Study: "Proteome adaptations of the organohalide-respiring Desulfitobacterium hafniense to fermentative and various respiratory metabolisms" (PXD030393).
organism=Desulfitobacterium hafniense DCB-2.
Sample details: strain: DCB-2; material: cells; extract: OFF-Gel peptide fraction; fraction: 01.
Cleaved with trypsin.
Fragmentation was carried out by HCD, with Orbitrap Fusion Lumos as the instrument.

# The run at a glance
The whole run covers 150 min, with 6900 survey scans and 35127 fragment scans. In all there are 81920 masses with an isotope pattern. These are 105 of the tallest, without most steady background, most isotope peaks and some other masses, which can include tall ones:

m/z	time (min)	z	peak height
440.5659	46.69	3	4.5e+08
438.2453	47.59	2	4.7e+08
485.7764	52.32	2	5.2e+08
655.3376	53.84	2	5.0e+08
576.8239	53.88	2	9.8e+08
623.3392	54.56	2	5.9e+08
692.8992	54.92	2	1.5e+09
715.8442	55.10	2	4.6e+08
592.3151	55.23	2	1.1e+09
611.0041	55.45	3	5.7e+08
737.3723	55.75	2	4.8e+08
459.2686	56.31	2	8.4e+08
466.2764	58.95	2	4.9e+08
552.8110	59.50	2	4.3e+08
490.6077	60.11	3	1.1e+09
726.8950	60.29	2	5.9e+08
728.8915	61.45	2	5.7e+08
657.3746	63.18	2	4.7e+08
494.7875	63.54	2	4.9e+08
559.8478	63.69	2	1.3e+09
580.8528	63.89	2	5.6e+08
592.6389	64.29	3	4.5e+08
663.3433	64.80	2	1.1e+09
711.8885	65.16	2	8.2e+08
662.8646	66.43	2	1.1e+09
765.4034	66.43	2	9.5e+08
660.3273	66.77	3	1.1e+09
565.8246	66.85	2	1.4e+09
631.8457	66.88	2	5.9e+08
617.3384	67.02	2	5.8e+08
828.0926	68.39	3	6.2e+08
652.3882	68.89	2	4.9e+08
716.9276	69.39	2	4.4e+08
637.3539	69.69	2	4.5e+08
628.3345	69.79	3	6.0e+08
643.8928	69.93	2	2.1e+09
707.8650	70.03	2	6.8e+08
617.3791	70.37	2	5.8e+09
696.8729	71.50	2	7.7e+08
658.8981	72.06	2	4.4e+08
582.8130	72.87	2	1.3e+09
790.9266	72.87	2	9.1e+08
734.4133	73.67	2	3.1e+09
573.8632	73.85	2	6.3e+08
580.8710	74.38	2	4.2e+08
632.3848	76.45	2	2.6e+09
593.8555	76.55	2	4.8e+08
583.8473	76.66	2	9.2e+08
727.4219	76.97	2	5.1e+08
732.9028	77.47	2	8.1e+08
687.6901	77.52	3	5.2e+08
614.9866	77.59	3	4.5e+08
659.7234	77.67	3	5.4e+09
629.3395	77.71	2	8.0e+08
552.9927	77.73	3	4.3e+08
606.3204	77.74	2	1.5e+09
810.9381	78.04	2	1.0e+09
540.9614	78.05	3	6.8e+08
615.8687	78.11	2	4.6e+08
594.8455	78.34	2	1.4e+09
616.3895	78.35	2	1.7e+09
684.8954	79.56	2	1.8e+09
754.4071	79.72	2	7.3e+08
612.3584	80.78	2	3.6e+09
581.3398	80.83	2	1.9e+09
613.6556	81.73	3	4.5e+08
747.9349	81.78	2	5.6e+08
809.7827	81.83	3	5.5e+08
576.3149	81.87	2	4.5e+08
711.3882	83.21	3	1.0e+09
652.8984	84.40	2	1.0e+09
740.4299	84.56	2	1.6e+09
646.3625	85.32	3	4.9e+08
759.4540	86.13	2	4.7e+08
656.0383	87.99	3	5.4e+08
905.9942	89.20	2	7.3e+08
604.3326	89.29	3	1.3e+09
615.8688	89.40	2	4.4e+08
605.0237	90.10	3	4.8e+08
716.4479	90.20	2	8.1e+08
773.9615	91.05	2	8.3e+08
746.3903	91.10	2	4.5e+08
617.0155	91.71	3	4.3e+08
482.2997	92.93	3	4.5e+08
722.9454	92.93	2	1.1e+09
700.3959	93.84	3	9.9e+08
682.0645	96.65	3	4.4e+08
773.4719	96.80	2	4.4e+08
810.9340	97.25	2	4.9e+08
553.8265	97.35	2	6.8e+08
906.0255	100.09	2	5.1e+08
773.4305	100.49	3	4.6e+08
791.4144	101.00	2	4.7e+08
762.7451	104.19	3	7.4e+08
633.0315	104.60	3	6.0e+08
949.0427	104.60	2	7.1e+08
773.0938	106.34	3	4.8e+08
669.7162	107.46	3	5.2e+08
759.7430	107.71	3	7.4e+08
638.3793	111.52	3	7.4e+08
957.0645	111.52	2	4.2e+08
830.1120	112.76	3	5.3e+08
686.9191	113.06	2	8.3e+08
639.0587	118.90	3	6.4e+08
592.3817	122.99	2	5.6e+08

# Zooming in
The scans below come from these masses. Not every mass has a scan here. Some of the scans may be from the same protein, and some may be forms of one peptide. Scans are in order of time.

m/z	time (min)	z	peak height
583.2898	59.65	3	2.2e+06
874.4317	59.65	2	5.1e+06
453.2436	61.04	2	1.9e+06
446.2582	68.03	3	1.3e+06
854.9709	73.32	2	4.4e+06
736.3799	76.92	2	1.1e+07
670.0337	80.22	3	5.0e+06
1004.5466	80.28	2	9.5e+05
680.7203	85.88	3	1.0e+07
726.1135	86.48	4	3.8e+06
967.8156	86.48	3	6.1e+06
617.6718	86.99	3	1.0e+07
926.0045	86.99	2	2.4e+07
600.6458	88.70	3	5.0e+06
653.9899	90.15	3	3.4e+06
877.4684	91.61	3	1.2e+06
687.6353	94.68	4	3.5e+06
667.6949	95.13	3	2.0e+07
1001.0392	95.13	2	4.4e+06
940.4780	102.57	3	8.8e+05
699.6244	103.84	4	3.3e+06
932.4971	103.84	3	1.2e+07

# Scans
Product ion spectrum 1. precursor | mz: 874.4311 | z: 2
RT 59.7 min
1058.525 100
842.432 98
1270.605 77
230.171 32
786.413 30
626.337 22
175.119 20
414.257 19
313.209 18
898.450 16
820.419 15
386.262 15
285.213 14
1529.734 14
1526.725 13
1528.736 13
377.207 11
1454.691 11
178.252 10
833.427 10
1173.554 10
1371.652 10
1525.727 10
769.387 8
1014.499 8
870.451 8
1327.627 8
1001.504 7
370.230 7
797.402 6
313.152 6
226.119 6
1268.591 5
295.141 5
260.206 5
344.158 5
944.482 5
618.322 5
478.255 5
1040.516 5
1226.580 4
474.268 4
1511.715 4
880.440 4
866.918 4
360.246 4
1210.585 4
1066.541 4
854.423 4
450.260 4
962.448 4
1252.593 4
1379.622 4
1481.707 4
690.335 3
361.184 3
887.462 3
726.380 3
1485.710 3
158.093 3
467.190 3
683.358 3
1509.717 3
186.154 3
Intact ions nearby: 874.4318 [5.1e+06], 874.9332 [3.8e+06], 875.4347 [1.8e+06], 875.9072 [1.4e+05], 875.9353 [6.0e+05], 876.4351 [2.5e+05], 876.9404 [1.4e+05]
Match: [TMT6plex]-M[Oxidation]TPDGGGTPAGSLGER (confidence 0.99)
Source protein: Superoxide dismutase (Dhaf_1236, B8G178)
Fragment matches:
y1-NH3: 158.09
y1: 175.12
int. PAG: 226.12
intact tag: 230.17
int. GGTP: 313.15
y3-NH3: 344.16
y3: 361.18
b1: 377.21
b2-CH4SO: 414.26
a2: 450.26
y4: 474.27
b2: 478.26
y6: 618.32
b4-CH4SO: 626.34
b5-CH4SO: 683.36
b4: 690.34
y8-NH3: 769.39
y8: 786.41
b7-CH4SO: 797.40
parent-CH4SO^2: 842.43
y9: 887.46
b8-CH4SO: 898.45
y10: 944.48
b8: 962.45
y11: 1001.50
y12-H2O: 1040.52
y12: 1058.53
b10-CH4SO: 1066.54
y13: 1173.55
y14-H2O: 1252.59
y14: 1270.61
y15: 1371.65

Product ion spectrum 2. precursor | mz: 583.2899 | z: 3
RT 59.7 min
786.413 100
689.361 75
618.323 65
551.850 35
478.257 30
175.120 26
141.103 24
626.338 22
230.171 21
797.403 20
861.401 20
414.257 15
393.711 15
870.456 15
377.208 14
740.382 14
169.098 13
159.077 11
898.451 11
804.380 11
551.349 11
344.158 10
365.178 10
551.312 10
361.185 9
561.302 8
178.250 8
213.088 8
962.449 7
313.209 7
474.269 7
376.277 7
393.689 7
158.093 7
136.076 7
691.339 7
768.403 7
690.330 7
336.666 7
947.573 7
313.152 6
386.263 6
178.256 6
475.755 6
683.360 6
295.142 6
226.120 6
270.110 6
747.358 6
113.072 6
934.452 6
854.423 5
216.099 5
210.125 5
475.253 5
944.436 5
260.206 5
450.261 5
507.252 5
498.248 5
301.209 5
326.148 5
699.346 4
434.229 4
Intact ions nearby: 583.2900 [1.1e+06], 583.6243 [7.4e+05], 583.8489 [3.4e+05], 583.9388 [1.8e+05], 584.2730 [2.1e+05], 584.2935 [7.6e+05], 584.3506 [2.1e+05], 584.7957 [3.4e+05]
Same neutral mass as scan 1, at another charge and at about the same time. Shared peaks include scan 1's b2, b4, b8, y1, y3, y4, y6 and y8.
Match: [TMT6plex]-M[Oxidation]TPDGGGTPAGSLGER (confidence 0.99)
Source protein: Superoxide dismutase (Dhaf_1236, B8G178)
Fragment matches:
int. PA-CO: 141.10
y1-NH3: 158.09
int. GT: 159.08
int. PA: 169.10
y1: 175.12
int. PD: 213.09
int. GGT: 216.10
int. PAG: 226.12
intact tag: 230.17
int. PDG: 270.11
int. GGTP: 313.15
y3-NH3: 344.16
y3: 361.19
b1: 377.21
y8^2: 393.71
b2-CH4SO: 414.26
a2: 450.26
y4: 474.27
b2: 478.26
y5: 561.30
y6: 618.32
b4-CH4SO: 626.34
b5-CH4SO: 683.36
y7: 689.36
b4: 690.33
b6-CH4SO: 740.38
b5: 747.36
y8-H2O: 768.40
y8: 786.41
b7-CH4SO: 797.40
b6: 804.38
b7: 861.40
b8-CH4SO: 898.45
a8: 934.45
b8-H2O: 944.44
b8: 962.45

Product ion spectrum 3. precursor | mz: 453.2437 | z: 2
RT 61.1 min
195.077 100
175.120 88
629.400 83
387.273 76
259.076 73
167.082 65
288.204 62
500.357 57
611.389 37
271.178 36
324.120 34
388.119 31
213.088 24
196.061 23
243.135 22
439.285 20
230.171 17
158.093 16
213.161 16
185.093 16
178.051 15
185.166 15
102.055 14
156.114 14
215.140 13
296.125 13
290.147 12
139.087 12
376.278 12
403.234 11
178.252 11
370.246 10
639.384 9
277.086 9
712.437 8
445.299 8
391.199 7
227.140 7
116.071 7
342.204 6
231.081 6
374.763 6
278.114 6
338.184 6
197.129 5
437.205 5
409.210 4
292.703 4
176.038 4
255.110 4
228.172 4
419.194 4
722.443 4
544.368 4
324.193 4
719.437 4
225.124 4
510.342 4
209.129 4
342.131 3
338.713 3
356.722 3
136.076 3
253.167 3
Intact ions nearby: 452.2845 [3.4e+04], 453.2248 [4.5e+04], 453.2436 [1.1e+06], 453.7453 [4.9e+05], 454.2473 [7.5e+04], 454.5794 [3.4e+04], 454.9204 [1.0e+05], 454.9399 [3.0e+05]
Match: [Acetyl]-M[Oxidation]SEVIIR (confidence 0.40); alternatively [Acetyl]-M[Oxidation]SEIVIR (confidence 0.10); alternatively another sequence or form (confidence 0.50)
Source protein: GCN5-related N-acetyltransferase (Dhaf_0969, B8FYE3), if the peptide is right
Fragment matches, assuming the first:
immonium E: 102.06
y1-NH3: 158.09
y1: 175.12
int. VI-CO: 185.17
b2-CH4SO: 213.09
int. VI: 213.16
b2-H2O: 259.08
y2-NH3: 271.18
b2: 277.09
y2: 288.20
int. EVI-H2O: 324.19
b3-CH4SO: 342.13
int. EVI: 342.20
b3-H2O: 388.12
y4: 500.36
y5-H2O: 611.39
y5: 629.40

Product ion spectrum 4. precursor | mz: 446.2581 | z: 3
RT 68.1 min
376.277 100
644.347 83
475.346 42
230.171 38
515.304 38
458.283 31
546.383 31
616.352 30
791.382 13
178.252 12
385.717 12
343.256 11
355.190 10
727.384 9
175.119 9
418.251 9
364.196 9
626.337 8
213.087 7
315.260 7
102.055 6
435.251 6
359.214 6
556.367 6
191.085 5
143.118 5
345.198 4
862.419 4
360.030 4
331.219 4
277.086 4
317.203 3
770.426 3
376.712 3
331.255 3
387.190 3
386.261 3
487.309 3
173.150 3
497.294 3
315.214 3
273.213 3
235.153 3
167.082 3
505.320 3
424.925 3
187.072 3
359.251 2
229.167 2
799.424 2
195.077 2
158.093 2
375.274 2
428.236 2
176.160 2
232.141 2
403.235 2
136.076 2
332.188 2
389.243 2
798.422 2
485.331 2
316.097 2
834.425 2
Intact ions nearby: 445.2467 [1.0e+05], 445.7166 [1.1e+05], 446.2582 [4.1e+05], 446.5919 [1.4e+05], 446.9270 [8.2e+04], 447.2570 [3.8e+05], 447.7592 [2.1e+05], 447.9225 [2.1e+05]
Match: [TMT6plex]-LDGEM[Oxidation]AVK[TMT6plex] (confidence 0.98)
Source protein: dTDP-4-dehydrorhamnose reductase (Dhaf_4467, B8FVR8)
Fragment matches:
immonium E: 102.06
int. GE: 187.07
intact tag: 230.17
int. EM[Oxidation]: 277.09
a1: 315.26
b1: 343.26
y1-NH3: 359.25
y1: 376.28
parent-CH4SO^3: 424.93
b2: 458.28
y2: 475.35
a3: 487.31
b3-H2O: 497.29
b3: 515.30
y3: 546.38
a4: 616.35
b4-H2O: 626.34
b4: 644.35
b5-CH4SO: 727.38
b5: 791.38
b6-CH4SO: 798.42
a6: 834.43
b6: 862.42

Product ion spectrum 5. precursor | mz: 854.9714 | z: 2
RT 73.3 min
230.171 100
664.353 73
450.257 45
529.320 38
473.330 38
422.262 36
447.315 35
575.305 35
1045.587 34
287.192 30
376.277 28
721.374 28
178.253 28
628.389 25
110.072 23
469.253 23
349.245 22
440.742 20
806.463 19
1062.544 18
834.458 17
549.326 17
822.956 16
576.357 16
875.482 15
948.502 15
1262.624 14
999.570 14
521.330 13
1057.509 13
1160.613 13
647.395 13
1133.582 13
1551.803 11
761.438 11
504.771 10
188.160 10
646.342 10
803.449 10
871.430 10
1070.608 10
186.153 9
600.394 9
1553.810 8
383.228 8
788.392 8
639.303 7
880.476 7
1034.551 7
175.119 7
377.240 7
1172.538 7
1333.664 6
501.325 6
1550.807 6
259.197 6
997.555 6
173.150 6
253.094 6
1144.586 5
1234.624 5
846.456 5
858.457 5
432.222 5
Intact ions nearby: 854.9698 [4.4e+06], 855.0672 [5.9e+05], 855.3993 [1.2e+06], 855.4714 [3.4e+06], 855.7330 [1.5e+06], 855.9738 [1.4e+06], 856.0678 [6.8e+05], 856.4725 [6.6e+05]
Match: [TMT6plex]-GYVDGLNNAEAK[TMT6plex] (confidence 0.99)
Source protein: Superoxide dismutase (Dhaf_1236, B8G178)
Fragment matches:
intact tag: 230.17
a1: 259.20
b1: 287.19
y1: 376.28
a2: 422.26
y2: 447.32
b2: 450.26
a3: 521.33
b3: 549.33
y3: 576.36
b4-H2O: 646.34
y4: 647.40
b4: 664.35
b5: 721.37
y5: 761.44
a6: 806.46
b6: 834.46
parent-NH3^2: 846.46
y6-NH3: 858.46
y6: 875.48
b7: 948.50
a8: 1034.55
y8: 1045.59
b8: 1062.54
b9: 1133.58
y9: 1160.61
a10: 1234.62
b10: 1262.62
b11: 1333.66
Likely also present: [TMT6plex]-IGEVHDGAATM[Oxidation]DWM[Oxidation]VQEQER [z=3] - y1 175.12, y3 432.22, b3 529.32, b4 628.39, y6 788.39, b6 880.48

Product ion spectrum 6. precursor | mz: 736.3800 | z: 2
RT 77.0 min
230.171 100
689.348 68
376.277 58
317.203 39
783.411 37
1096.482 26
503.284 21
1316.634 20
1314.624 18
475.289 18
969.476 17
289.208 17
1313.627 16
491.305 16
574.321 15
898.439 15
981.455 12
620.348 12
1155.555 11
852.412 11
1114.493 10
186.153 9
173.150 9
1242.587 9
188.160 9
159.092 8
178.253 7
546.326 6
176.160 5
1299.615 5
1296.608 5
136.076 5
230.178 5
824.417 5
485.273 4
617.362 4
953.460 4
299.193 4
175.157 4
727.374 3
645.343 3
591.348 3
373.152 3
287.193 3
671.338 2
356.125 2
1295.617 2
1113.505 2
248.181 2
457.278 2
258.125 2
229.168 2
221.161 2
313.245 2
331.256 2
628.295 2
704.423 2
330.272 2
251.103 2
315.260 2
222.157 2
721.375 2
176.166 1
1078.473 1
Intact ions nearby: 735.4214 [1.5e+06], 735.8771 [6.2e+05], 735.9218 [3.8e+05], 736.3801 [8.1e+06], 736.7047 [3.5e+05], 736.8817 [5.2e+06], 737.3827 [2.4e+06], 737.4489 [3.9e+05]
Match: [TMT6plex]-SWADYEDK[TMT6plex] (confidence 0.99)
Source protein: CRISPR-associated protein TM1801 (Dhaf_2185, B8FSK8)
Fragment matches:
immonium Y: 136.08
immonium W: 159.09
intact tag: 230.17
int. WA: 258.13
a1: 289.21
b1: 317.20
int. WAD: 373.15
y1: 376.28
a2: 475.29
b2-H2O: 485.27
y2: 491.31
b2: 503.28
a3: 546.33
b3: 574.32
y3: 620.35
b4-H2O: 671.34
b4: 689.35
parent-H2O^2: 727.37
y4: 783.41
a5: 824.42
b5: 852.41
y5: 898.44
a6: 953.46
y6: 969.48
b6: 981.46
b7-H2O: 1078.47
b7: 1096.48
y7: 1155.56

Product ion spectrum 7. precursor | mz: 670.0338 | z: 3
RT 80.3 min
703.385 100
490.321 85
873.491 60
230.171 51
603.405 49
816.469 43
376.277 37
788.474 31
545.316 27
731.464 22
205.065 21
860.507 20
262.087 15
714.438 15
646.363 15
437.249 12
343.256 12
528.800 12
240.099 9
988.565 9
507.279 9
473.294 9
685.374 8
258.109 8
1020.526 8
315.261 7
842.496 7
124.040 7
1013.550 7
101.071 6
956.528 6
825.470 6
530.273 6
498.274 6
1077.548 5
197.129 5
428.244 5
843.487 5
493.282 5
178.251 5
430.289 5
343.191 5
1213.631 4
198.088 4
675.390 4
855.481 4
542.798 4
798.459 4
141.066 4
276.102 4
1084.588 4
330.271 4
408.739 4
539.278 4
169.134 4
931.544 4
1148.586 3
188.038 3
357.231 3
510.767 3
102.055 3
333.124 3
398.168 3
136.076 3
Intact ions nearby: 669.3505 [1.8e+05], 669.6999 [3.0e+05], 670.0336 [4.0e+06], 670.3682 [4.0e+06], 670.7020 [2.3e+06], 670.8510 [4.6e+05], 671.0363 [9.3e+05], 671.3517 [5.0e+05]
Match: [TMT6plex]-ISDTGIGM[Oxidation]GAEQLNK[TMT6plex] (confidence 0.99)
Source protein: Signal transduction histidine kinase, LytS (Dhaf_2452, B8FU66)
Fragment matches:
immonium Q: 101.07
immonium E: 102.06
int. GM[Oxidation]: 205.07
intact tag: 230.17
int. EQ-H2O: 240.10
int. EQ: 258.11
int. GM[Oxidation]G: 262.09
int. M[Oxidation]GA: 276.10
a1: 315.26
int. GM[Oxidation]GA: 333.12
b1: 343.26
y1: 376.28
b2: 430.29
y2-NH3: 473.29
y2: 490.32
b3: 545.32
y3: 603.41
b4: 646.36
a5: 675.39
b5-H2O: 685.37
b5: 703.39
y4-NH3: 714.44
y4: 731.46
a6: 788.47
b6-H2O: 798.46
b6: 816.47
y5-H2O: 842.50
y5-NH3: 843.49
b7-H2O: 855.48
y5: 860.51
b7: 873.49
y6: 931.54
b8-CH4SO: 956.53
y7: 988.57
b9-CH4SO: 1013.55
b8: 1020.53
b9: 1077.55
b10-CH4SO: 1084.59
b10: 1148.59
b11-CH4SO: 1213.63

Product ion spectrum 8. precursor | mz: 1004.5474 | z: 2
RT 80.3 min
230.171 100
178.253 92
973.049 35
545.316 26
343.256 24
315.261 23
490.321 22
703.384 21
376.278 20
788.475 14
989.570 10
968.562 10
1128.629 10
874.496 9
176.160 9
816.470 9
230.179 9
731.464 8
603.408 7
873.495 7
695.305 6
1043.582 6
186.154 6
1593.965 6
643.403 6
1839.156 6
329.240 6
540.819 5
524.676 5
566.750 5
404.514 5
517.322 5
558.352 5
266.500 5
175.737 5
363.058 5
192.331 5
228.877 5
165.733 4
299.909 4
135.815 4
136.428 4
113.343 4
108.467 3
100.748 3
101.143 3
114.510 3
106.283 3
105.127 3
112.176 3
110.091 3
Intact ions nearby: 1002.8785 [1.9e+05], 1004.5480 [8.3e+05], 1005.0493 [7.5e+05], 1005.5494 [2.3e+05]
Same neutral mass as scan 7, at another charge and at about the same time. The peaks in common include scan 7's b3, b5, b6, b7, y1, y2, y3 and y4.
Match: [TMT6plex]-ISDTGIGM[Oxidation]GAEQLNK[TMT6plex] (confidence 0.99)
Source protein: Signal transduction histidine kinase, LytS (Dhaf_2452, B8FU66)
Fragment matches:
intact tag: 230.17
a1: 315.26
b1: 343.26
y1: 376.28
y2: 490.32
a3: 517.32
b3: 545.32
y3: 603.41
b5: 703.38
y4: 731.46
a6: 788.48
b6: 816.47
b7: 873.50
y9-CH4SO: 1128.63

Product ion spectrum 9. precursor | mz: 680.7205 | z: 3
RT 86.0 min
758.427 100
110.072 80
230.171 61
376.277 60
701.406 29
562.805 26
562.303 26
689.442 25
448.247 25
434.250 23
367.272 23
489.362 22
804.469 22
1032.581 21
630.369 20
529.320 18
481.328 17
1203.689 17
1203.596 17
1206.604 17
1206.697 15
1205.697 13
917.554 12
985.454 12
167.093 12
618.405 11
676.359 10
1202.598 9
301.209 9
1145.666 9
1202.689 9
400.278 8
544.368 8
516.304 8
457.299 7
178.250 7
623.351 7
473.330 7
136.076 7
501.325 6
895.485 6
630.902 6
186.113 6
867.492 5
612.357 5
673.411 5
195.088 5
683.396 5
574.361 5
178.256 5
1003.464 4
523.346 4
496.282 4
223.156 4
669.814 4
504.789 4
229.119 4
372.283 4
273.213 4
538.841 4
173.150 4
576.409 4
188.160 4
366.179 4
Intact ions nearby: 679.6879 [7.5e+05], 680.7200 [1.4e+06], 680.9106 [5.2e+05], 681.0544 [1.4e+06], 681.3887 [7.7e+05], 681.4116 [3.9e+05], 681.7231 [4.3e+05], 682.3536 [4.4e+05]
Match: [TMT6plex]-AVETAGHLDLDAELK[TMT6plex] (confidence 0.99)
Source protein: Bacterial Pleckstrin homology domain-containing protein (Dhaf_2968, B8FYR8)
Fragment matches:
immonium H: 110.07
int. GH-CO: 167.09
int. GH: 195.09
int. VE: 229.12
intact tag: 230.17
a1: 273.21
b1: 301.21
int. HLD: 366.18
a2: 372.28
y1: 376.28
b2: 400.28
b7^2: 448.25
y2: 489.36
a3: 501.33
b8^2: 504.79
b3: 529.32
b9^2: 562.30
b9^2 M+1: 562.81
b4-H2O: 612.36
y3: 618.41
b4: 630.37
a5: 673.41
b11^2: 676.36
b5-H2O: 683.40
y4: 689.44
b5: 701.41
b6: 758.43
y5: 804.47
a7: 867.49
b7: 895.49
y6: 917.55
y7: 1032.58
y8: 1145.67

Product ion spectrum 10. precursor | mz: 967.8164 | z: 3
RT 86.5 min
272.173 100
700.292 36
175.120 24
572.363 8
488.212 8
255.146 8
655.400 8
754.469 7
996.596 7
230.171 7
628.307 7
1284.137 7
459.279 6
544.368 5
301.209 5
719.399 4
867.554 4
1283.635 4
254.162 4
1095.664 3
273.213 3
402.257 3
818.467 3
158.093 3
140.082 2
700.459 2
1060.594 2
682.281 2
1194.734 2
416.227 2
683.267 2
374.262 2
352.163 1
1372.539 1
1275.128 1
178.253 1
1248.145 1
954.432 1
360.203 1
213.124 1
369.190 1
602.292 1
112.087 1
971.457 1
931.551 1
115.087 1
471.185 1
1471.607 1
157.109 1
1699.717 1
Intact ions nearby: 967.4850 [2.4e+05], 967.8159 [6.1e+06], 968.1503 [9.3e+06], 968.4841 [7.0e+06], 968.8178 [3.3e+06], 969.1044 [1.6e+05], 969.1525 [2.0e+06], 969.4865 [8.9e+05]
Match: [TMT6plex]-ATGLM[Oxidation]VIEVVNSNANGDPDRESDPR (confidence 0.90)
Source protein: CRISPR-associated protein TM1801 (Dhaf_2185, B8FSK8)
Fragment matches:
immonium R-NH3: 112.09
y1-H2O: 157.11
y1-NH3: 158.09
y1: 175.12
intact tag: 230.17
y2-H2O: 254.16
y2-NH3: 255.15
y2: 272.17
a1: 273.21
b1: 301.21
y3-H2O: 369.19
a2: 374.26
b2: 402.26
b3: 459.28
int. DRES: 488.21
a4: 544.37
b4: 572.36
b5-CH4SO: 655.40
int. PDRESD: 700.29
b5: 719.40
b6-CH4SO: 754.47
b6: 818.47
b7-CH4SO: 867.55
b7: 931.55
y8-NH3: 954.43
y8: 971.46
b8-CH4SO: 996.60
b8: 1060.59
b9-CH4SO: 1095.66
b10-CH4SO: 1194.73

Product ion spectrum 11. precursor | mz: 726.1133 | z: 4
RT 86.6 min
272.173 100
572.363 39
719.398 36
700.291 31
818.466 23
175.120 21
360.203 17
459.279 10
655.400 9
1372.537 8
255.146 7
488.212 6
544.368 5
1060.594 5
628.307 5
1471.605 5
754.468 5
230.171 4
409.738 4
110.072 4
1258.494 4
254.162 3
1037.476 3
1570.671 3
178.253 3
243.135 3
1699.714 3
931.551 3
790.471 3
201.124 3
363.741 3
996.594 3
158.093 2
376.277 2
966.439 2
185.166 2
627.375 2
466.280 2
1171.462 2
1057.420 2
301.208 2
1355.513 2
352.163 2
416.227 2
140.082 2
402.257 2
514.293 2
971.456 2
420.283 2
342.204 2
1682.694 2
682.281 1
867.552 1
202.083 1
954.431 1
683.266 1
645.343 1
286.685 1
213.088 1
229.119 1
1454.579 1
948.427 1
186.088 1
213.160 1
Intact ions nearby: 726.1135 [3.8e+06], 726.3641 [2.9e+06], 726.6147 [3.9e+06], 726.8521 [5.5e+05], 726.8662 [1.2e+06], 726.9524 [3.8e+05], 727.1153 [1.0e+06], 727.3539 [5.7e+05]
Same neutral mass as scan 10, at another charge and at about the same time. Shared peaks include scan 10's b4, b5, b6, b7, b8, y1, y2 and y8.
Match: [TMT6plex]-ATGLM[Oxidation]VIEVVNSNANGDPDRESDPR (confidence 0.90)
Source protein: CRISPR-associated protein TM1801 (Dhaf_2185, B8FSK8)
Fragment matches:
y1-NH3: 158.09
y1: 175.12
int. VI-CO: 185.17
int. NA: 186.09
int. EV-CO: 201.12
int. NS: 202.08
int. DP: 213.09
int. VI: 213.16
int. EV: 229.12
intact tag: 230.17
int. IE: 243.14
y2-H2O: 254.16
y2-NH3: 255.15
y2: 272.17
b1: 301.21
int. VIE: 342.20
b2: 402.26
b3: 459.28
int. DRES: 488.21
a4: 544.37
b4: 572.36
b5-CH4SO: 655.40
int. PDRESD: 700.29
b5: 719.40
b6-CH4SO: 754.47
a6: 790.47
b6: 818.47
b7-CH4SO: 867.55
b7: 931.55
y8-NH3: 954.43
y8: 971.46
b8-CH4SO: 996.59
b8: 1060.59

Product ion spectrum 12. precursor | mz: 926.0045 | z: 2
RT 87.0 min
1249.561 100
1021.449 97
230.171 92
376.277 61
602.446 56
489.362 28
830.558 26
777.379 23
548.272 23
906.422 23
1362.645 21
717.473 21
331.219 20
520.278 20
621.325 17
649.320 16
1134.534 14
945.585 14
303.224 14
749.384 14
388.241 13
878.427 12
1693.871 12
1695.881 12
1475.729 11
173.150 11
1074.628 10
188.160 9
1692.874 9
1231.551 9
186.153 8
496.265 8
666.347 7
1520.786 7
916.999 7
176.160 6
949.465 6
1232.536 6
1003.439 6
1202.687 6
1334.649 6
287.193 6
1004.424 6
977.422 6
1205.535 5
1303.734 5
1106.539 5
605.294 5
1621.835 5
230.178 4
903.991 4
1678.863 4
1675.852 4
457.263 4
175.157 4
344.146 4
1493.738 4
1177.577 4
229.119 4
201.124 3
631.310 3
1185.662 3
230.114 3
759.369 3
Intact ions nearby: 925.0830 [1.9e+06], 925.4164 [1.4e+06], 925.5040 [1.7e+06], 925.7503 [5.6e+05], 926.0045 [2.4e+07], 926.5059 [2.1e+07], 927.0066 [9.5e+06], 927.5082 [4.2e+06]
Match: [TMT6plex]-TGC[Carbamidomethyl]TQEDIDLLK[TMT6plex] (confidence 0.99)
Source protein: CRISPR-associated protein TM1801 (Dhaf_2185, B8FSK8)
Fragment matches:
int. DI-CO: 201.12
int. DI: 229.12
int. TQ: 230.11
intact tag: 230.17
a1: 303.22
b1: 331.22
int. DID: 344.15
y1: 376.28
b2: 388.24
y2: 489.36
a3: 520.28
b3: 548.27
y3: 602.45
a4: 621.33
b4-H2O: 631.31
b4: 649.32
y4: 717.47
a5: 749.38
b5-H2O: 759.37
b5: 777.38
y5: 830.56
a6: 878.43
b6: 906.42
parent-H2O^2: 917.00
y6: 945.59
b7-H2O: 1003.44
b7-NH3: 1004.42
b7: 1021.45
y7: 1074.63
a8: 1106.54
b8: 1134.53
y8-NH3: 1185.66
y8: 1202.69
b9-H2O: 1231.55
b9-NH3: 1232.54
b9: 1249.56
y9: 1303.73
a10: 1334.65
b10: 1362.65
b11: 1475.73
y11: 1520.79

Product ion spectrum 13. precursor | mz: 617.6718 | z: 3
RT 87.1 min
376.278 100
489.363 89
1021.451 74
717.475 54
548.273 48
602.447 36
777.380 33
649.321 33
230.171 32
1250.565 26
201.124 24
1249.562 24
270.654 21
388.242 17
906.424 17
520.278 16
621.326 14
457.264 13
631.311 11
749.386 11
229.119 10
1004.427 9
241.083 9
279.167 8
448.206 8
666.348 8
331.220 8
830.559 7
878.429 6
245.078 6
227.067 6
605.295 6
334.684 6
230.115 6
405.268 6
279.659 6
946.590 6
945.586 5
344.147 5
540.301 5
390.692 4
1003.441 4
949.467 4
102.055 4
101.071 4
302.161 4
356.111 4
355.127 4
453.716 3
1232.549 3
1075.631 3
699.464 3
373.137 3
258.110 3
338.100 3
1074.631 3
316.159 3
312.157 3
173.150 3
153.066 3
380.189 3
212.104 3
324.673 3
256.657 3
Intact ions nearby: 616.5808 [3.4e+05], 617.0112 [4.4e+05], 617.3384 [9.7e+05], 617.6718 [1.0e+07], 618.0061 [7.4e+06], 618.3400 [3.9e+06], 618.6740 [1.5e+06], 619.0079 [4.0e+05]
Same neutral mass as scan 12, at another charge and at about the same time. Shared peaks include that scan's b9, y1, y2, y3, y4, y5, y6 and y7.
Match: [TMT6plex]-TGC[Carbamidomethyl]TQEDIDLLK[TMT6plex] (confidence 0.99)
Source protein: CRISPR-associated protein TM1801 (Dhaf_2185, B8FSK8)
Fragment matches:
immonium Q: 101.07
immonium E: 102.06
int. DI-CO: 201.12
int. TQ-H2O: 212.10
int. ED-H2O: 227.07
int. DI: 229.12
int. TQ: 230.12
intact tag: 230.17
int. ED: 245.08
int. QE: 258.11
b1: 331.22
int. DID: 344.15
int. QED-H2O: 355.13
int. QED: 373.14
y1: 376.28
b2: 388.24
y2: 489.36
a3: 520.28
b3: 548.27
y3: 602.45
a4: 621.33
b4-H2O: 631.31
b4: 649.32
y4-H2O: 699.46
y4: 717.48
a5: 749.39
b5: 777.38
y5: 830.56
a6: 878.43
b6: 906.42
y6: 945.59
y6 M+1: 946.59
b7-H2O: 1003.44
b7-NH3: 1004.43
b7: 1021.45
y7: 1074.63
y7 M+1: 1075.63
b9: 1249.56
b9 M+1: 1250.57

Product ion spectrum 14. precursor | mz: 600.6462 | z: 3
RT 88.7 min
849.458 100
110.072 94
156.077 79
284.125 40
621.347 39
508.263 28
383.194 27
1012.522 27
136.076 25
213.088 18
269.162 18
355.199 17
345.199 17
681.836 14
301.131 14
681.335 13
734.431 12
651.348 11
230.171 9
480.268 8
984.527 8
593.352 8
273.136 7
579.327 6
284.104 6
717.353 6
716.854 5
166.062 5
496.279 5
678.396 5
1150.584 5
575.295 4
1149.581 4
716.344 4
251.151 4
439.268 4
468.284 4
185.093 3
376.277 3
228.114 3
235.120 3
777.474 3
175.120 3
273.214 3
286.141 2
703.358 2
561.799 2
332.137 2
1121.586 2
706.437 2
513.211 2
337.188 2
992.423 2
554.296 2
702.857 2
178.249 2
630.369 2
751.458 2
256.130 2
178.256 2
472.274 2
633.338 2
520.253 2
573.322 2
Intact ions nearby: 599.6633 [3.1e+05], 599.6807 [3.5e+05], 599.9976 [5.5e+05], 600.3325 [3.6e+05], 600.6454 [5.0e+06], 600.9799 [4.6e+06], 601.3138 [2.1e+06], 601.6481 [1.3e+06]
Match: [TMT6plex]-DYLIDYHPDAVIH (confidence 0.99)
Source protein: dTDP-4-dehydrorhamnose reductase (Dhaf_4467, B8FVR8)
Fragment matches:
immonium H: 110.07
immonium Y: 136.08
y1: 156.08
int. PD-CO: 185.09
int. PD: 213.09
intact tag: 230.17
int. HP: 235.12
y2-H2O: 251.15
y2: 269.16
int. YH-CO: 273.14
int. PDA: 284.13
int. DAV: 286.14
int. YH: 301.13
b1: 345.20
int. PDAV: 383.19
y4: 439.27
a2: 480.27
int. PDAVI: 496.28
b2: 508.26
int. DYHP: 513.21
y5: 554.30
b7^2: 575.30
a3: 593.35
b3: 621.35
y6-H2O: 633.34
y6: 651.35
b9^2: 681.34
b9^2 M+1: 681.84
a4: 706.44
b10^2: 716.85
b10^2 M+1: 717.35
b4: 734.43
b5: 849.46
a6: 984.53
b6: 1012.52
a7: 1121.59
b7: 1149.58
b7 M+1: 1150.58

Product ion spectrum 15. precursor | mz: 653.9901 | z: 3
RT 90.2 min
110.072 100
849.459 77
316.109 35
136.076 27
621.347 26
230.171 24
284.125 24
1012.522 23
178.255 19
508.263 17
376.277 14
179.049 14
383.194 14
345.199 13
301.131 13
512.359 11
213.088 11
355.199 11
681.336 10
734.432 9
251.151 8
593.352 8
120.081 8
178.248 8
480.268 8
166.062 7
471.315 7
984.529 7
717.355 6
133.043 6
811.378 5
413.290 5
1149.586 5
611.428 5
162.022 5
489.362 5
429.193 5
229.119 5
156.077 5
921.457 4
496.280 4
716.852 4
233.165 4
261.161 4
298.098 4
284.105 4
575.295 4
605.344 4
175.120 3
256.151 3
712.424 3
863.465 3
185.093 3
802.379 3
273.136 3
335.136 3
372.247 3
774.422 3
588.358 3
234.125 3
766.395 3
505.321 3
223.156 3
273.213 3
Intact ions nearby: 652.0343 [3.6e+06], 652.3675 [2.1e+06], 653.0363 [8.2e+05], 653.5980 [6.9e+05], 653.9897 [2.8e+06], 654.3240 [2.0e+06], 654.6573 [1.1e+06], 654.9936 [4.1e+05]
Compared with scan 14, this peptide measures about 160.03 Da heavier. Recurring here: scan 14's b3, b4, b5, b6, b7, b7^2, b9^2 and b10^2. Shifted by that mass: that scan's y1 to 316.11 (y2 here), y2 to 429.19 (y3 here), y6 to 811.38 (y7 here).
Match: [TMT6plex]-DYLIDYHPDAVIHC[Carbamidomethyl] (confidence 0.99)
Source protein: dTDP-4-dehydrorhamnose reductase (Dhaf_4467, B8FVR8)
Fragment matches:
immonium H: 110.07
immonium C(cam): 133.04
immonium Y: 136.08
y1: 179.05
int. PD-CO: 185.09
int. PD: 213.09
int. IH-CO: 223.16
int. ID: 229.12
intact tag: 230.17
int. IH: 251.15
int. YH-CO: 273.14
int. PDA: 284.13
y2-H2O: 298.10
int. YH: 301.13
y2: 316.11
b1: 345.20
int. PDAV: 383.19
y3: 429.19
a2: 480.27
int. PDAVI: 496.28
b2: 508.26
b7^2: 575.30
a3: 593.35
b3: 621.35
b9^2: 681.34
b10^2: 716.85
b10^2 M+1: 717.36
b4: 734.43
b11^2: 766.40
y7: 811.38
b5: 849.46
a6: 984.53
b6: 1012.52
b7: 1149.59

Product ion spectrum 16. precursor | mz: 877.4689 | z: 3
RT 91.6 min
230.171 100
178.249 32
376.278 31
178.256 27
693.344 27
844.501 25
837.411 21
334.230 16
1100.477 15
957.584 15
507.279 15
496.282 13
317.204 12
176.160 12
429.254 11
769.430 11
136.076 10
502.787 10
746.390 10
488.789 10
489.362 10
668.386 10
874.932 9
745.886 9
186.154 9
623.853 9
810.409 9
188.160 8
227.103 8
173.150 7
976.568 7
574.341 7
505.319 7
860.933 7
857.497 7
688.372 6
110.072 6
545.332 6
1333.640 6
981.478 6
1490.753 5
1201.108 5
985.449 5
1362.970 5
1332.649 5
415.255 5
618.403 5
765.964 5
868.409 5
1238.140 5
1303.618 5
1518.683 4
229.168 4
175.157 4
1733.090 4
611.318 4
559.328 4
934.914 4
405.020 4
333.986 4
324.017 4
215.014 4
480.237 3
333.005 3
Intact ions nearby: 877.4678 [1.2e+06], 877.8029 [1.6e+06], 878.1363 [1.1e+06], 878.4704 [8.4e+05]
Match: [TMT6plex]-SW[Trp->Kynurenin]ADYEDK[TMT6plex]TDLPEELK[TMT6plex] (confidence 0.90)
Source protein: CRISPR-associated protein TM1801 (Dhaf_2185, B8FSK8)
Fragment matches:
immonium Y: 136.08
intact tag: 230.17
b1: 317.20
y1: 376.28
y2: 489.36
b2: 507.28
int. DK[TMT6plex]T: 574.34
y3: 618.40
b4: 693.34
y9^2: 765.96
b10^2: 837.41
y5: 844.50
y6: 957.58
b6: 985.45
b7: 1100.48

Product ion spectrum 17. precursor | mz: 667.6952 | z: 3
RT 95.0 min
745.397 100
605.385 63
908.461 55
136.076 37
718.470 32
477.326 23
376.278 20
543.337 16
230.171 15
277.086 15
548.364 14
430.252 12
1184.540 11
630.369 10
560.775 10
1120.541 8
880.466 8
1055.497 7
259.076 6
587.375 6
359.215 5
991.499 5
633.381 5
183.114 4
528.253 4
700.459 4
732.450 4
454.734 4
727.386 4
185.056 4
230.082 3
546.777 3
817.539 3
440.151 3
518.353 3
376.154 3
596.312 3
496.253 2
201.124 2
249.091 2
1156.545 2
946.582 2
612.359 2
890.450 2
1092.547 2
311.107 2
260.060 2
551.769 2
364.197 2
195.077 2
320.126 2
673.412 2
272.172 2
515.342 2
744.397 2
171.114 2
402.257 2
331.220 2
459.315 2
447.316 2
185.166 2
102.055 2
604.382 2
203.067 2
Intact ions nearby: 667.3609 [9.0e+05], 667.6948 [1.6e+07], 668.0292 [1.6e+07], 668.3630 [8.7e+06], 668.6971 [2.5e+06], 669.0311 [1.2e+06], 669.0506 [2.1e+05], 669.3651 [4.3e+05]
Match: [TMT6plex]-EALSDYM[Oxidation]EVLGATK[TMT6plex] (confidence 0.99)
Source protein: dTDP-4-dehydrorhamnose reductase (Dhaf_4467, B8FVR8)
Fragment matches:
immonium E: 102.06
immonium Y: 136.08
int. LG: 171.11
int. LS-H2O: 183.11
int. SD-H2O: 185.06
int. LS: 201.12
int. SD: 203.07
intact tag: 230.17
int. M[Oxidation]E-CO: 249.09
int. M[Oxidation]E-H2O: 259.08
int. M[Oxidation]E: 277.09
int. YM[Oxidation]: 311.11
a1: 331.22
b1: 359.22
int. M[Oxidation]EV: 376.15
y1: 376.28
a2: 402.26
b2: 430.25
int. YM[Oxidation]E: 440.15
y2-H2O: 459.32
y2: 477.33
a3: 515.34
b3: 543.34
y3: 548.36
y4-H2O: 587.38
y4: 605.39
b4-H2O: 612.36
b4: 630.37
y5-H2O: 700.46
y5: 718.47
b5-H2O: 727.39
b5: 745.40
y6: 817.54
a6: 880.47
b6-H2O: 890.45
b6: 908.46
y7: 946.58
b7-CH4SO: 991.50
b7: 1055.50
b8-CH4SO: 1120.54
a8: 1156.55
b8: 1184.54

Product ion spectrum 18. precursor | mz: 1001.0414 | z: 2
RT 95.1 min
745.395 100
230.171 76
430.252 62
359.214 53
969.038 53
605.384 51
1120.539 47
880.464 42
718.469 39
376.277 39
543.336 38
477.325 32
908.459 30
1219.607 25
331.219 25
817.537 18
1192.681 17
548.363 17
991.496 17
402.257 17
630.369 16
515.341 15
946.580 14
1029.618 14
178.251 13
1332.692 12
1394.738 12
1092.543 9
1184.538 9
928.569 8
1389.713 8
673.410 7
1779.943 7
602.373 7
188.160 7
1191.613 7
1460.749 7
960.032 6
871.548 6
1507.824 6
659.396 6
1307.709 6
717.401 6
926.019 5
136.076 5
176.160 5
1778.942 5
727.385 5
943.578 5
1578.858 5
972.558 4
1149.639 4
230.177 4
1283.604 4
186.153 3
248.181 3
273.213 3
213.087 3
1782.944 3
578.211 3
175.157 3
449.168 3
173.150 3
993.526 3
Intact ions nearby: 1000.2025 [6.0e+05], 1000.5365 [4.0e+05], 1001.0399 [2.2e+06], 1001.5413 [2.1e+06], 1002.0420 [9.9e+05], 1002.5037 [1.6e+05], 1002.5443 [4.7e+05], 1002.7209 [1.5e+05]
The same neutral mass as scan 17, at another charge and at about the same time. Shared peaks include scan 17's b8, y1, y2, y3, y4, y5, y6 and y7.
Match: [TMT6plex]-EALSDYM[Oxidation]EVLGATK[TMT6plex] (confidence 0.99)
Source protein: dTDP-4-dehydrorhamnose reductase (Dhaf_4467, B8FVR8)
Fragment matches:
immonium Y: 136.08
intact tag: 230.17
a1: 331.22
b1: 359.21
y1: 376.28
a2: 402.26
b2: 430.25
y2: 477.33
a3: 515.34
b3: 543.34
y3: 548.36
a4: 602.37
y4: 605.38
b4: 630.37
a5: 717.40
y5: 718.47
b5-H2O: 727.39
b5: 745.40
y6: 817.54
a6: 880.46
b6: 908.46
y7-H2O: 928.57
y7: 946.58
parent-CH4SO^2: 969.04
b7-CH4SO: 991.50
y8-CH4SO: 1029.62
b8-CH4SO: 1120.54
b8: 1184.54
y9-CH4SO: 1192.68
b9-CH4SO: 1219.61
b9: 1283.60
y10-CH4SO: 1307.71
b10-CH4SO: 1332.69
b11-CH4SO: 1389.71
y11-CH4SO: 1394.74
b12-CH4SO: 1460.75
y12-CH4SO: 1507.82
y13-CH4SO: 1578.86

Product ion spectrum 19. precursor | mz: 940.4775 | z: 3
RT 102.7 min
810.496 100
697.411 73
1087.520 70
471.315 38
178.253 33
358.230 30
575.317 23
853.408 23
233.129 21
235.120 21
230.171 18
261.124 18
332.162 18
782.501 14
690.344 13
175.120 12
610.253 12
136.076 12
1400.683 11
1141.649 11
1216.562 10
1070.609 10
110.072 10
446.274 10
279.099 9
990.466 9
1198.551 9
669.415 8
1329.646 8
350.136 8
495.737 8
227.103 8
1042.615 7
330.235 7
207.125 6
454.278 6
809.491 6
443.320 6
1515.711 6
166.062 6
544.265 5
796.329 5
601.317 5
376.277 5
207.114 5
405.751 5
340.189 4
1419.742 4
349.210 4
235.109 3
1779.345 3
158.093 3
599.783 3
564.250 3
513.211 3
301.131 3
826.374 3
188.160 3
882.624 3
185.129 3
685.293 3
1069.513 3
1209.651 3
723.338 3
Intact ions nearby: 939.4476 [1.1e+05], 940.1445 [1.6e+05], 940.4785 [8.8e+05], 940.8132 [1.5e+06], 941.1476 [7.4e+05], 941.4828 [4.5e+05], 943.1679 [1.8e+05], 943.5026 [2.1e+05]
Match: [TMT6plex]-QLPELPYAYDALEPHYDEATVR (confidence 0.99)
Source protein: Superoxide dismutase (Dhaf_1236, B8G178)
Fragment matches:
immonium H: 110.07
immonium Y: 136.08
y1-NH3: 158.09
y1: 175.12
int. AL: 185.13
int. YA-CO: 207.11
int. PH-CO: 207.13
int. PE: 227.10
intact tag: 230.17
int. PY-CO: 233.13
int. YA: 235.11
int. PH: 235.12
int. PY: 261.12
int. YD: 279.10
int. HY: 301.13
a1: 330.24
int. PYA: 332.16
int. LPE: 340.19
int. AYD: 350.14
b1: 358.23
a2: 443.32
y4: 446.27
b2: 471.32
y8^2: 495.74
int. PHYD: 513.21
y9^2: 544.27
y5: 575.32
y10-H2O^2: 599.78
int. PYAYD: 610.25
a4: 669.42
y6: 690.34
b4: 697.41
a5: 782.50
b5: 810.50
y7: 853.41
y8: 990.47
a7: 1042.62
y9-H2O: 1069.51
b7: 1070.61
y9: 1087.52
b8: 1141.65
y10-H2O: 1198.55
y10: 1216.56
y11: 1329.65
y12: 1400.68
b10: 1419.74
y13: 1515.71

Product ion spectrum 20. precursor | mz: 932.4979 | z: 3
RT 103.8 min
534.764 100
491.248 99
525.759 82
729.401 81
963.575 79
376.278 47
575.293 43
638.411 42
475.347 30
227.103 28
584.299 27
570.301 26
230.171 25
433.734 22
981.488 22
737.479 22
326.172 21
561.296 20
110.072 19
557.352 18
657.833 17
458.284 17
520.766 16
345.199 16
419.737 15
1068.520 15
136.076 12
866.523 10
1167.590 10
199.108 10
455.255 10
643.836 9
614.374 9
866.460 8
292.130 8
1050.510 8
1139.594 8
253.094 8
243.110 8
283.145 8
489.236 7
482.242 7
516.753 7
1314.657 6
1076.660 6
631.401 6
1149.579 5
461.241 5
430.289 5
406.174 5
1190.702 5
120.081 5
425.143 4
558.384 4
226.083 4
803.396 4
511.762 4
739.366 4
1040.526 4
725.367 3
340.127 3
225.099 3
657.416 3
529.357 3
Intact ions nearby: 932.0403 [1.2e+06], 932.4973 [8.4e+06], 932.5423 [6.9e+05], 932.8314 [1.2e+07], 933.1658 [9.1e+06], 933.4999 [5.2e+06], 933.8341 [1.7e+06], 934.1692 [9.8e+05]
Match: [TMT6plex]-DLVGDHDSVFYQNLPEVYVK[TMT6plex] (confidence 0.99)
Source protein: CRISPR-associated protein TM1801 (Dhaf_2185, B8FSK8)
Fragment matches:
immonium H: 110.07
immonium F: 120.08
immonium Y: 136.08
int. PE-CO: 199.11
int. DH-CO: 225.10
int. PE: 227.10
intact tag: 230.17
int. QN: 243.11
int. DH: 253.09
int. YQ: 292.13
int. PEV: 326.17
int. HDS: 340.13
b1: 345.20
y1: 376.28
int. YQN: 406.17
int. GDHD: 425.14
a2: 430.29
b6^2: 433.73
b2: 458.28
y2: 475.35
b7-H2O^2: 482.24
int. PEVY: 489.24
b7^2: 491.25
b8-H2O^2: 525.76
a3: 529.36
b8^2: 534.76
b3: 557.35
b9-H2O^2: 575.29
b9^2: 584.30
b4: 614.37
y3: 638.41
b10^2: 657.83
b5: 729.40
y4: 737.48
b11^2: 739.37
b12^2: 803.40
b6: 866.46
y5: 866.52
y6: 963.58
b7: 981.49
a8: 1040.53
b8-H2O: 1050.51
b8: 1068.52
y7: 1076.66
a9: 1139.59
b9-H2O: 1149.58
b9: 1167.59
y8: 1190.70
b10: 1314.66

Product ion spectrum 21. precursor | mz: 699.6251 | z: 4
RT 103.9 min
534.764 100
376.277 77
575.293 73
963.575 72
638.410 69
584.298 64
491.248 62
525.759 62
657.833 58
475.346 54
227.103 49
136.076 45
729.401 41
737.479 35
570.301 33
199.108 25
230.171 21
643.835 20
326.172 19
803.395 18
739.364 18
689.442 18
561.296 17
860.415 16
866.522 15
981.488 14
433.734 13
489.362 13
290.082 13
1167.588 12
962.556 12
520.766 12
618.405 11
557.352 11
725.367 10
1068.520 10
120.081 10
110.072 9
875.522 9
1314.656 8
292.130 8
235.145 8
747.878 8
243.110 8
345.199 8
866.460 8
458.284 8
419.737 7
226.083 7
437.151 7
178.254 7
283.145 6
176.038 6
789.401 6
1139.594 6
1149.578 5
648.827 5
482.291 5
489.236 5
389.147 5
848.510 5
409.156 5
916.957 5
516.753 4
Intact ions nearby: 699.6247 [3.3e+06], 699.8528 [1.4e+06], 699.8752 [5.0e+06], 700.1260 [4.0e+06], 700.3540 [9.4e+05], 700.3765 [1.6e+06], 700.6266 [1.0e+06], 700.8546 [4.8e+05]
Same neutral mass as scan 20, in a different charge state and at about the same time. The peaks in common include that scan's b11^2, b12^2, y1, y2, y3, y4, y5 and y6.
Match: [TMT6plex]-DLVGDHDSVFYQNLPEVYVK[TMT6plex] (confidence 0.99)
Source protein: CRISPR-associated protein TM1801 (Dhaf_2185, B8FSK8)
Fragment matches:
immonium H: 110.07
immonium F: 120.08
immonium Y: 136.08
int. PE-CO: 199.11
int. PE: 227.10
intact tag: 230.17
int. QN: 243.11
int. YQ: 292.13
int. PEV: 326.17
b1: 345.20
y1: 376.28
b6^2: 433.73
b2: 458.28
y2: 475.35
y6^2: 482.29
int. PEVY: 489.24
b7^2: 491.25
b8-H2O^2: 525.76
b8^2: 534.76
b3: 557.35
b9-H2O^2: 575.29
b9^2: 584.30
y3: 638.41
b10-H2O^2: 648.83
b10^2: 657.83
b5: 729.40
y4: 737.48
b11^2: 739.36
b12^2: 803.40
y5-H2O: 848.51
b13^2: 860.42
b6: 866.46
y5: 866.52
b14^2: 916.96
y6: 963.58
b7: 981.49
b8: 1068.52
a9: 1139.59
b9-H2O: 1149.58
b9: 1167.59
b10: 1314.66

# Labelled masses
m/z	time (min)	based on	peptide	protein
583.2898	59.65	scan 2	[TMT6plex]-M[Oxidation]TPDGGGTPAGSLGER	Superoxide dismutase (B8G178)
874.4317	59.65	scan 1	[TMT6plex]-M[Oxidation]TPDGGGTPAGSLGER	Superoxide dismutase (B8G178)
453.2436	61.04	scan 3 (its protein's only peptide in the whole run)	[Acetyl]-M[Oxidation]SEVIIR (only a guess)	GCN5-related N-acetyltransferase (B8FYE3), if the peptide is right (rests on one peptide)
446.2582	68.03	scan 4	[TMT6plex]-LDGEM[Oxidation]AVK[TMT6plex]	dTDP-4-dehydrorhamnose reductase (B8FVR8)
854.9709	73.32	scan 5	[TMT6plex]-GYVDGLNNAEAK[TMT6plex]	Superoxide dismutase (B8G178)
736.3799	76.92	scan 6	[TMT6plex]-SWADYEDK[TMT6plex]	CRISPR-associated protein TM1801 (B8FSK8)
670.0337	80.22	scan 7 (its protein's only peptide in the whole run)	[TMT6plex]-ISDTGIGM[Oxidation]GAEQLNK[TMT6plex]	Signal transduction histidine kinase, LytS (B8FU66) (rests on one peptide)
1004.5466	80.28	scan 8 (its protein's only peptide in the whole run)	[TMT6plex]-ISDTGIGM[Oxidation]GAEQLNK[TMT6plex]	Signal transduction histidine kinase, LytS (B8FU66) (rests on one peptide)
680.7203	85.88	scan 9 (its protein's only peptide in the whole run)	[TMT6plex]-AVETAGHLDLDAELK[TMT6plex]	Bacterial Pleckstrin homology domain-containing protein (B8FYR8) (rests on one peptide)
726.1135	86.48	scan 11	[TMT6plex]-ATGLM[Oxidation]VIEVVNSNANGDPDRESDPR	CRISPR-associated protein TM1801 (B8FSK8)
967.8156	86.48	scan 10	[TMT6plex]-ATGLM[Oxidation]VIEVVNSNANGDPDRESDPR	CRISPR-associated protein TM1801 (B8FSK8)
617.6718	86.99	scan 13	[TMT6plex]-TGC[Carbamidomethyl]TQEDIDLLK[TMT6plex]	CRISPR-associated protein TM1801 (B8FSK8)
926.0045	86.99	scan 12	[TMT6plex]-TGC[Carbamidomethyl]TQEDIDLLK[TMT6plex]	CRISPR-associated protein TM1801 (B8FSK8)
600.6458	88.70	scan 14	[TMT6plex]-DYLIDYHPDAVIH	dTDP-4-dehydrorhamnose reductase (B8FVR8)
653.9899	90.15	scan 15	[TMT6plex]-DYLIDYHPDAVIHC[Carbamidomethyl]	dTDP-4-dehydrorhamnose reductase (B8FVR8)
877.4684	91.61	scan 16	[TMT6plex]-SW[Trp->Kynurenin]ADYEDK[TMT6plex]TDLPEELK[TMT6plex]	CRISPR-associated protein TM1801 (B8FSK8)
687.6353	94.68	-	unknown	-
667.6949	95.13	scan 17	[TMT6plex]-EALSDYM[Oxidation]EVLGATK[TMT6plex]	dTDP-4-dehydrorhamnose reductase (B8FVR8)
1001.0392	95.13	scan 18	[TMT6plex]-EALSDYM[Oxidation]EVLGATK[TMT6plex]	dTDP-4-dehydrorhamnose reductase (B8FVR8)
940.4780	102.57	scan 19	[TMT6plex]-QLPELPYAYDALEPHYDEATVR	Superoxide dismutase (B8G178)
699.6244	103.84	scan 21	[TMT6plex]-DLVGDHDSVFYQNLPEVYVK[TMT6plex]	CRISPR-associated protein TM1801 (B8FSK8)
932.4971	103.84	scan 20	[TMT6plex]-DLVGDHDSVFYQNLPEVYVK[TMT6plex]	CRISPR-associated protein TM1801 (B8FSK8)

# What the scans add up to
- Scans 1, 2, 5 and 19: 3 peptides of Superoxide dismutase (Dhaf_1236, B8G178). These scans cover residues 4-25, 34-45 and 82-97 of its 198 residues.
- Scans 4, 14, 15, 17 and 18: 4 peptides of dTDP-4-dehydrorhamnose reductase (Dhaf_4467, B8FVR8). These scans cover residues 45-58, 130-137 and 270-283 of its 287 residues.
- Scans 6, 10, 11, 12, 13, 16, 20 and 21: 5 peptides of CRISPR-associated protein TM1801 (Dhaf_2185, B8FSK8). These scans cover residues 8-32, 52-71, 198-209 and 267-282 of its 294 residues.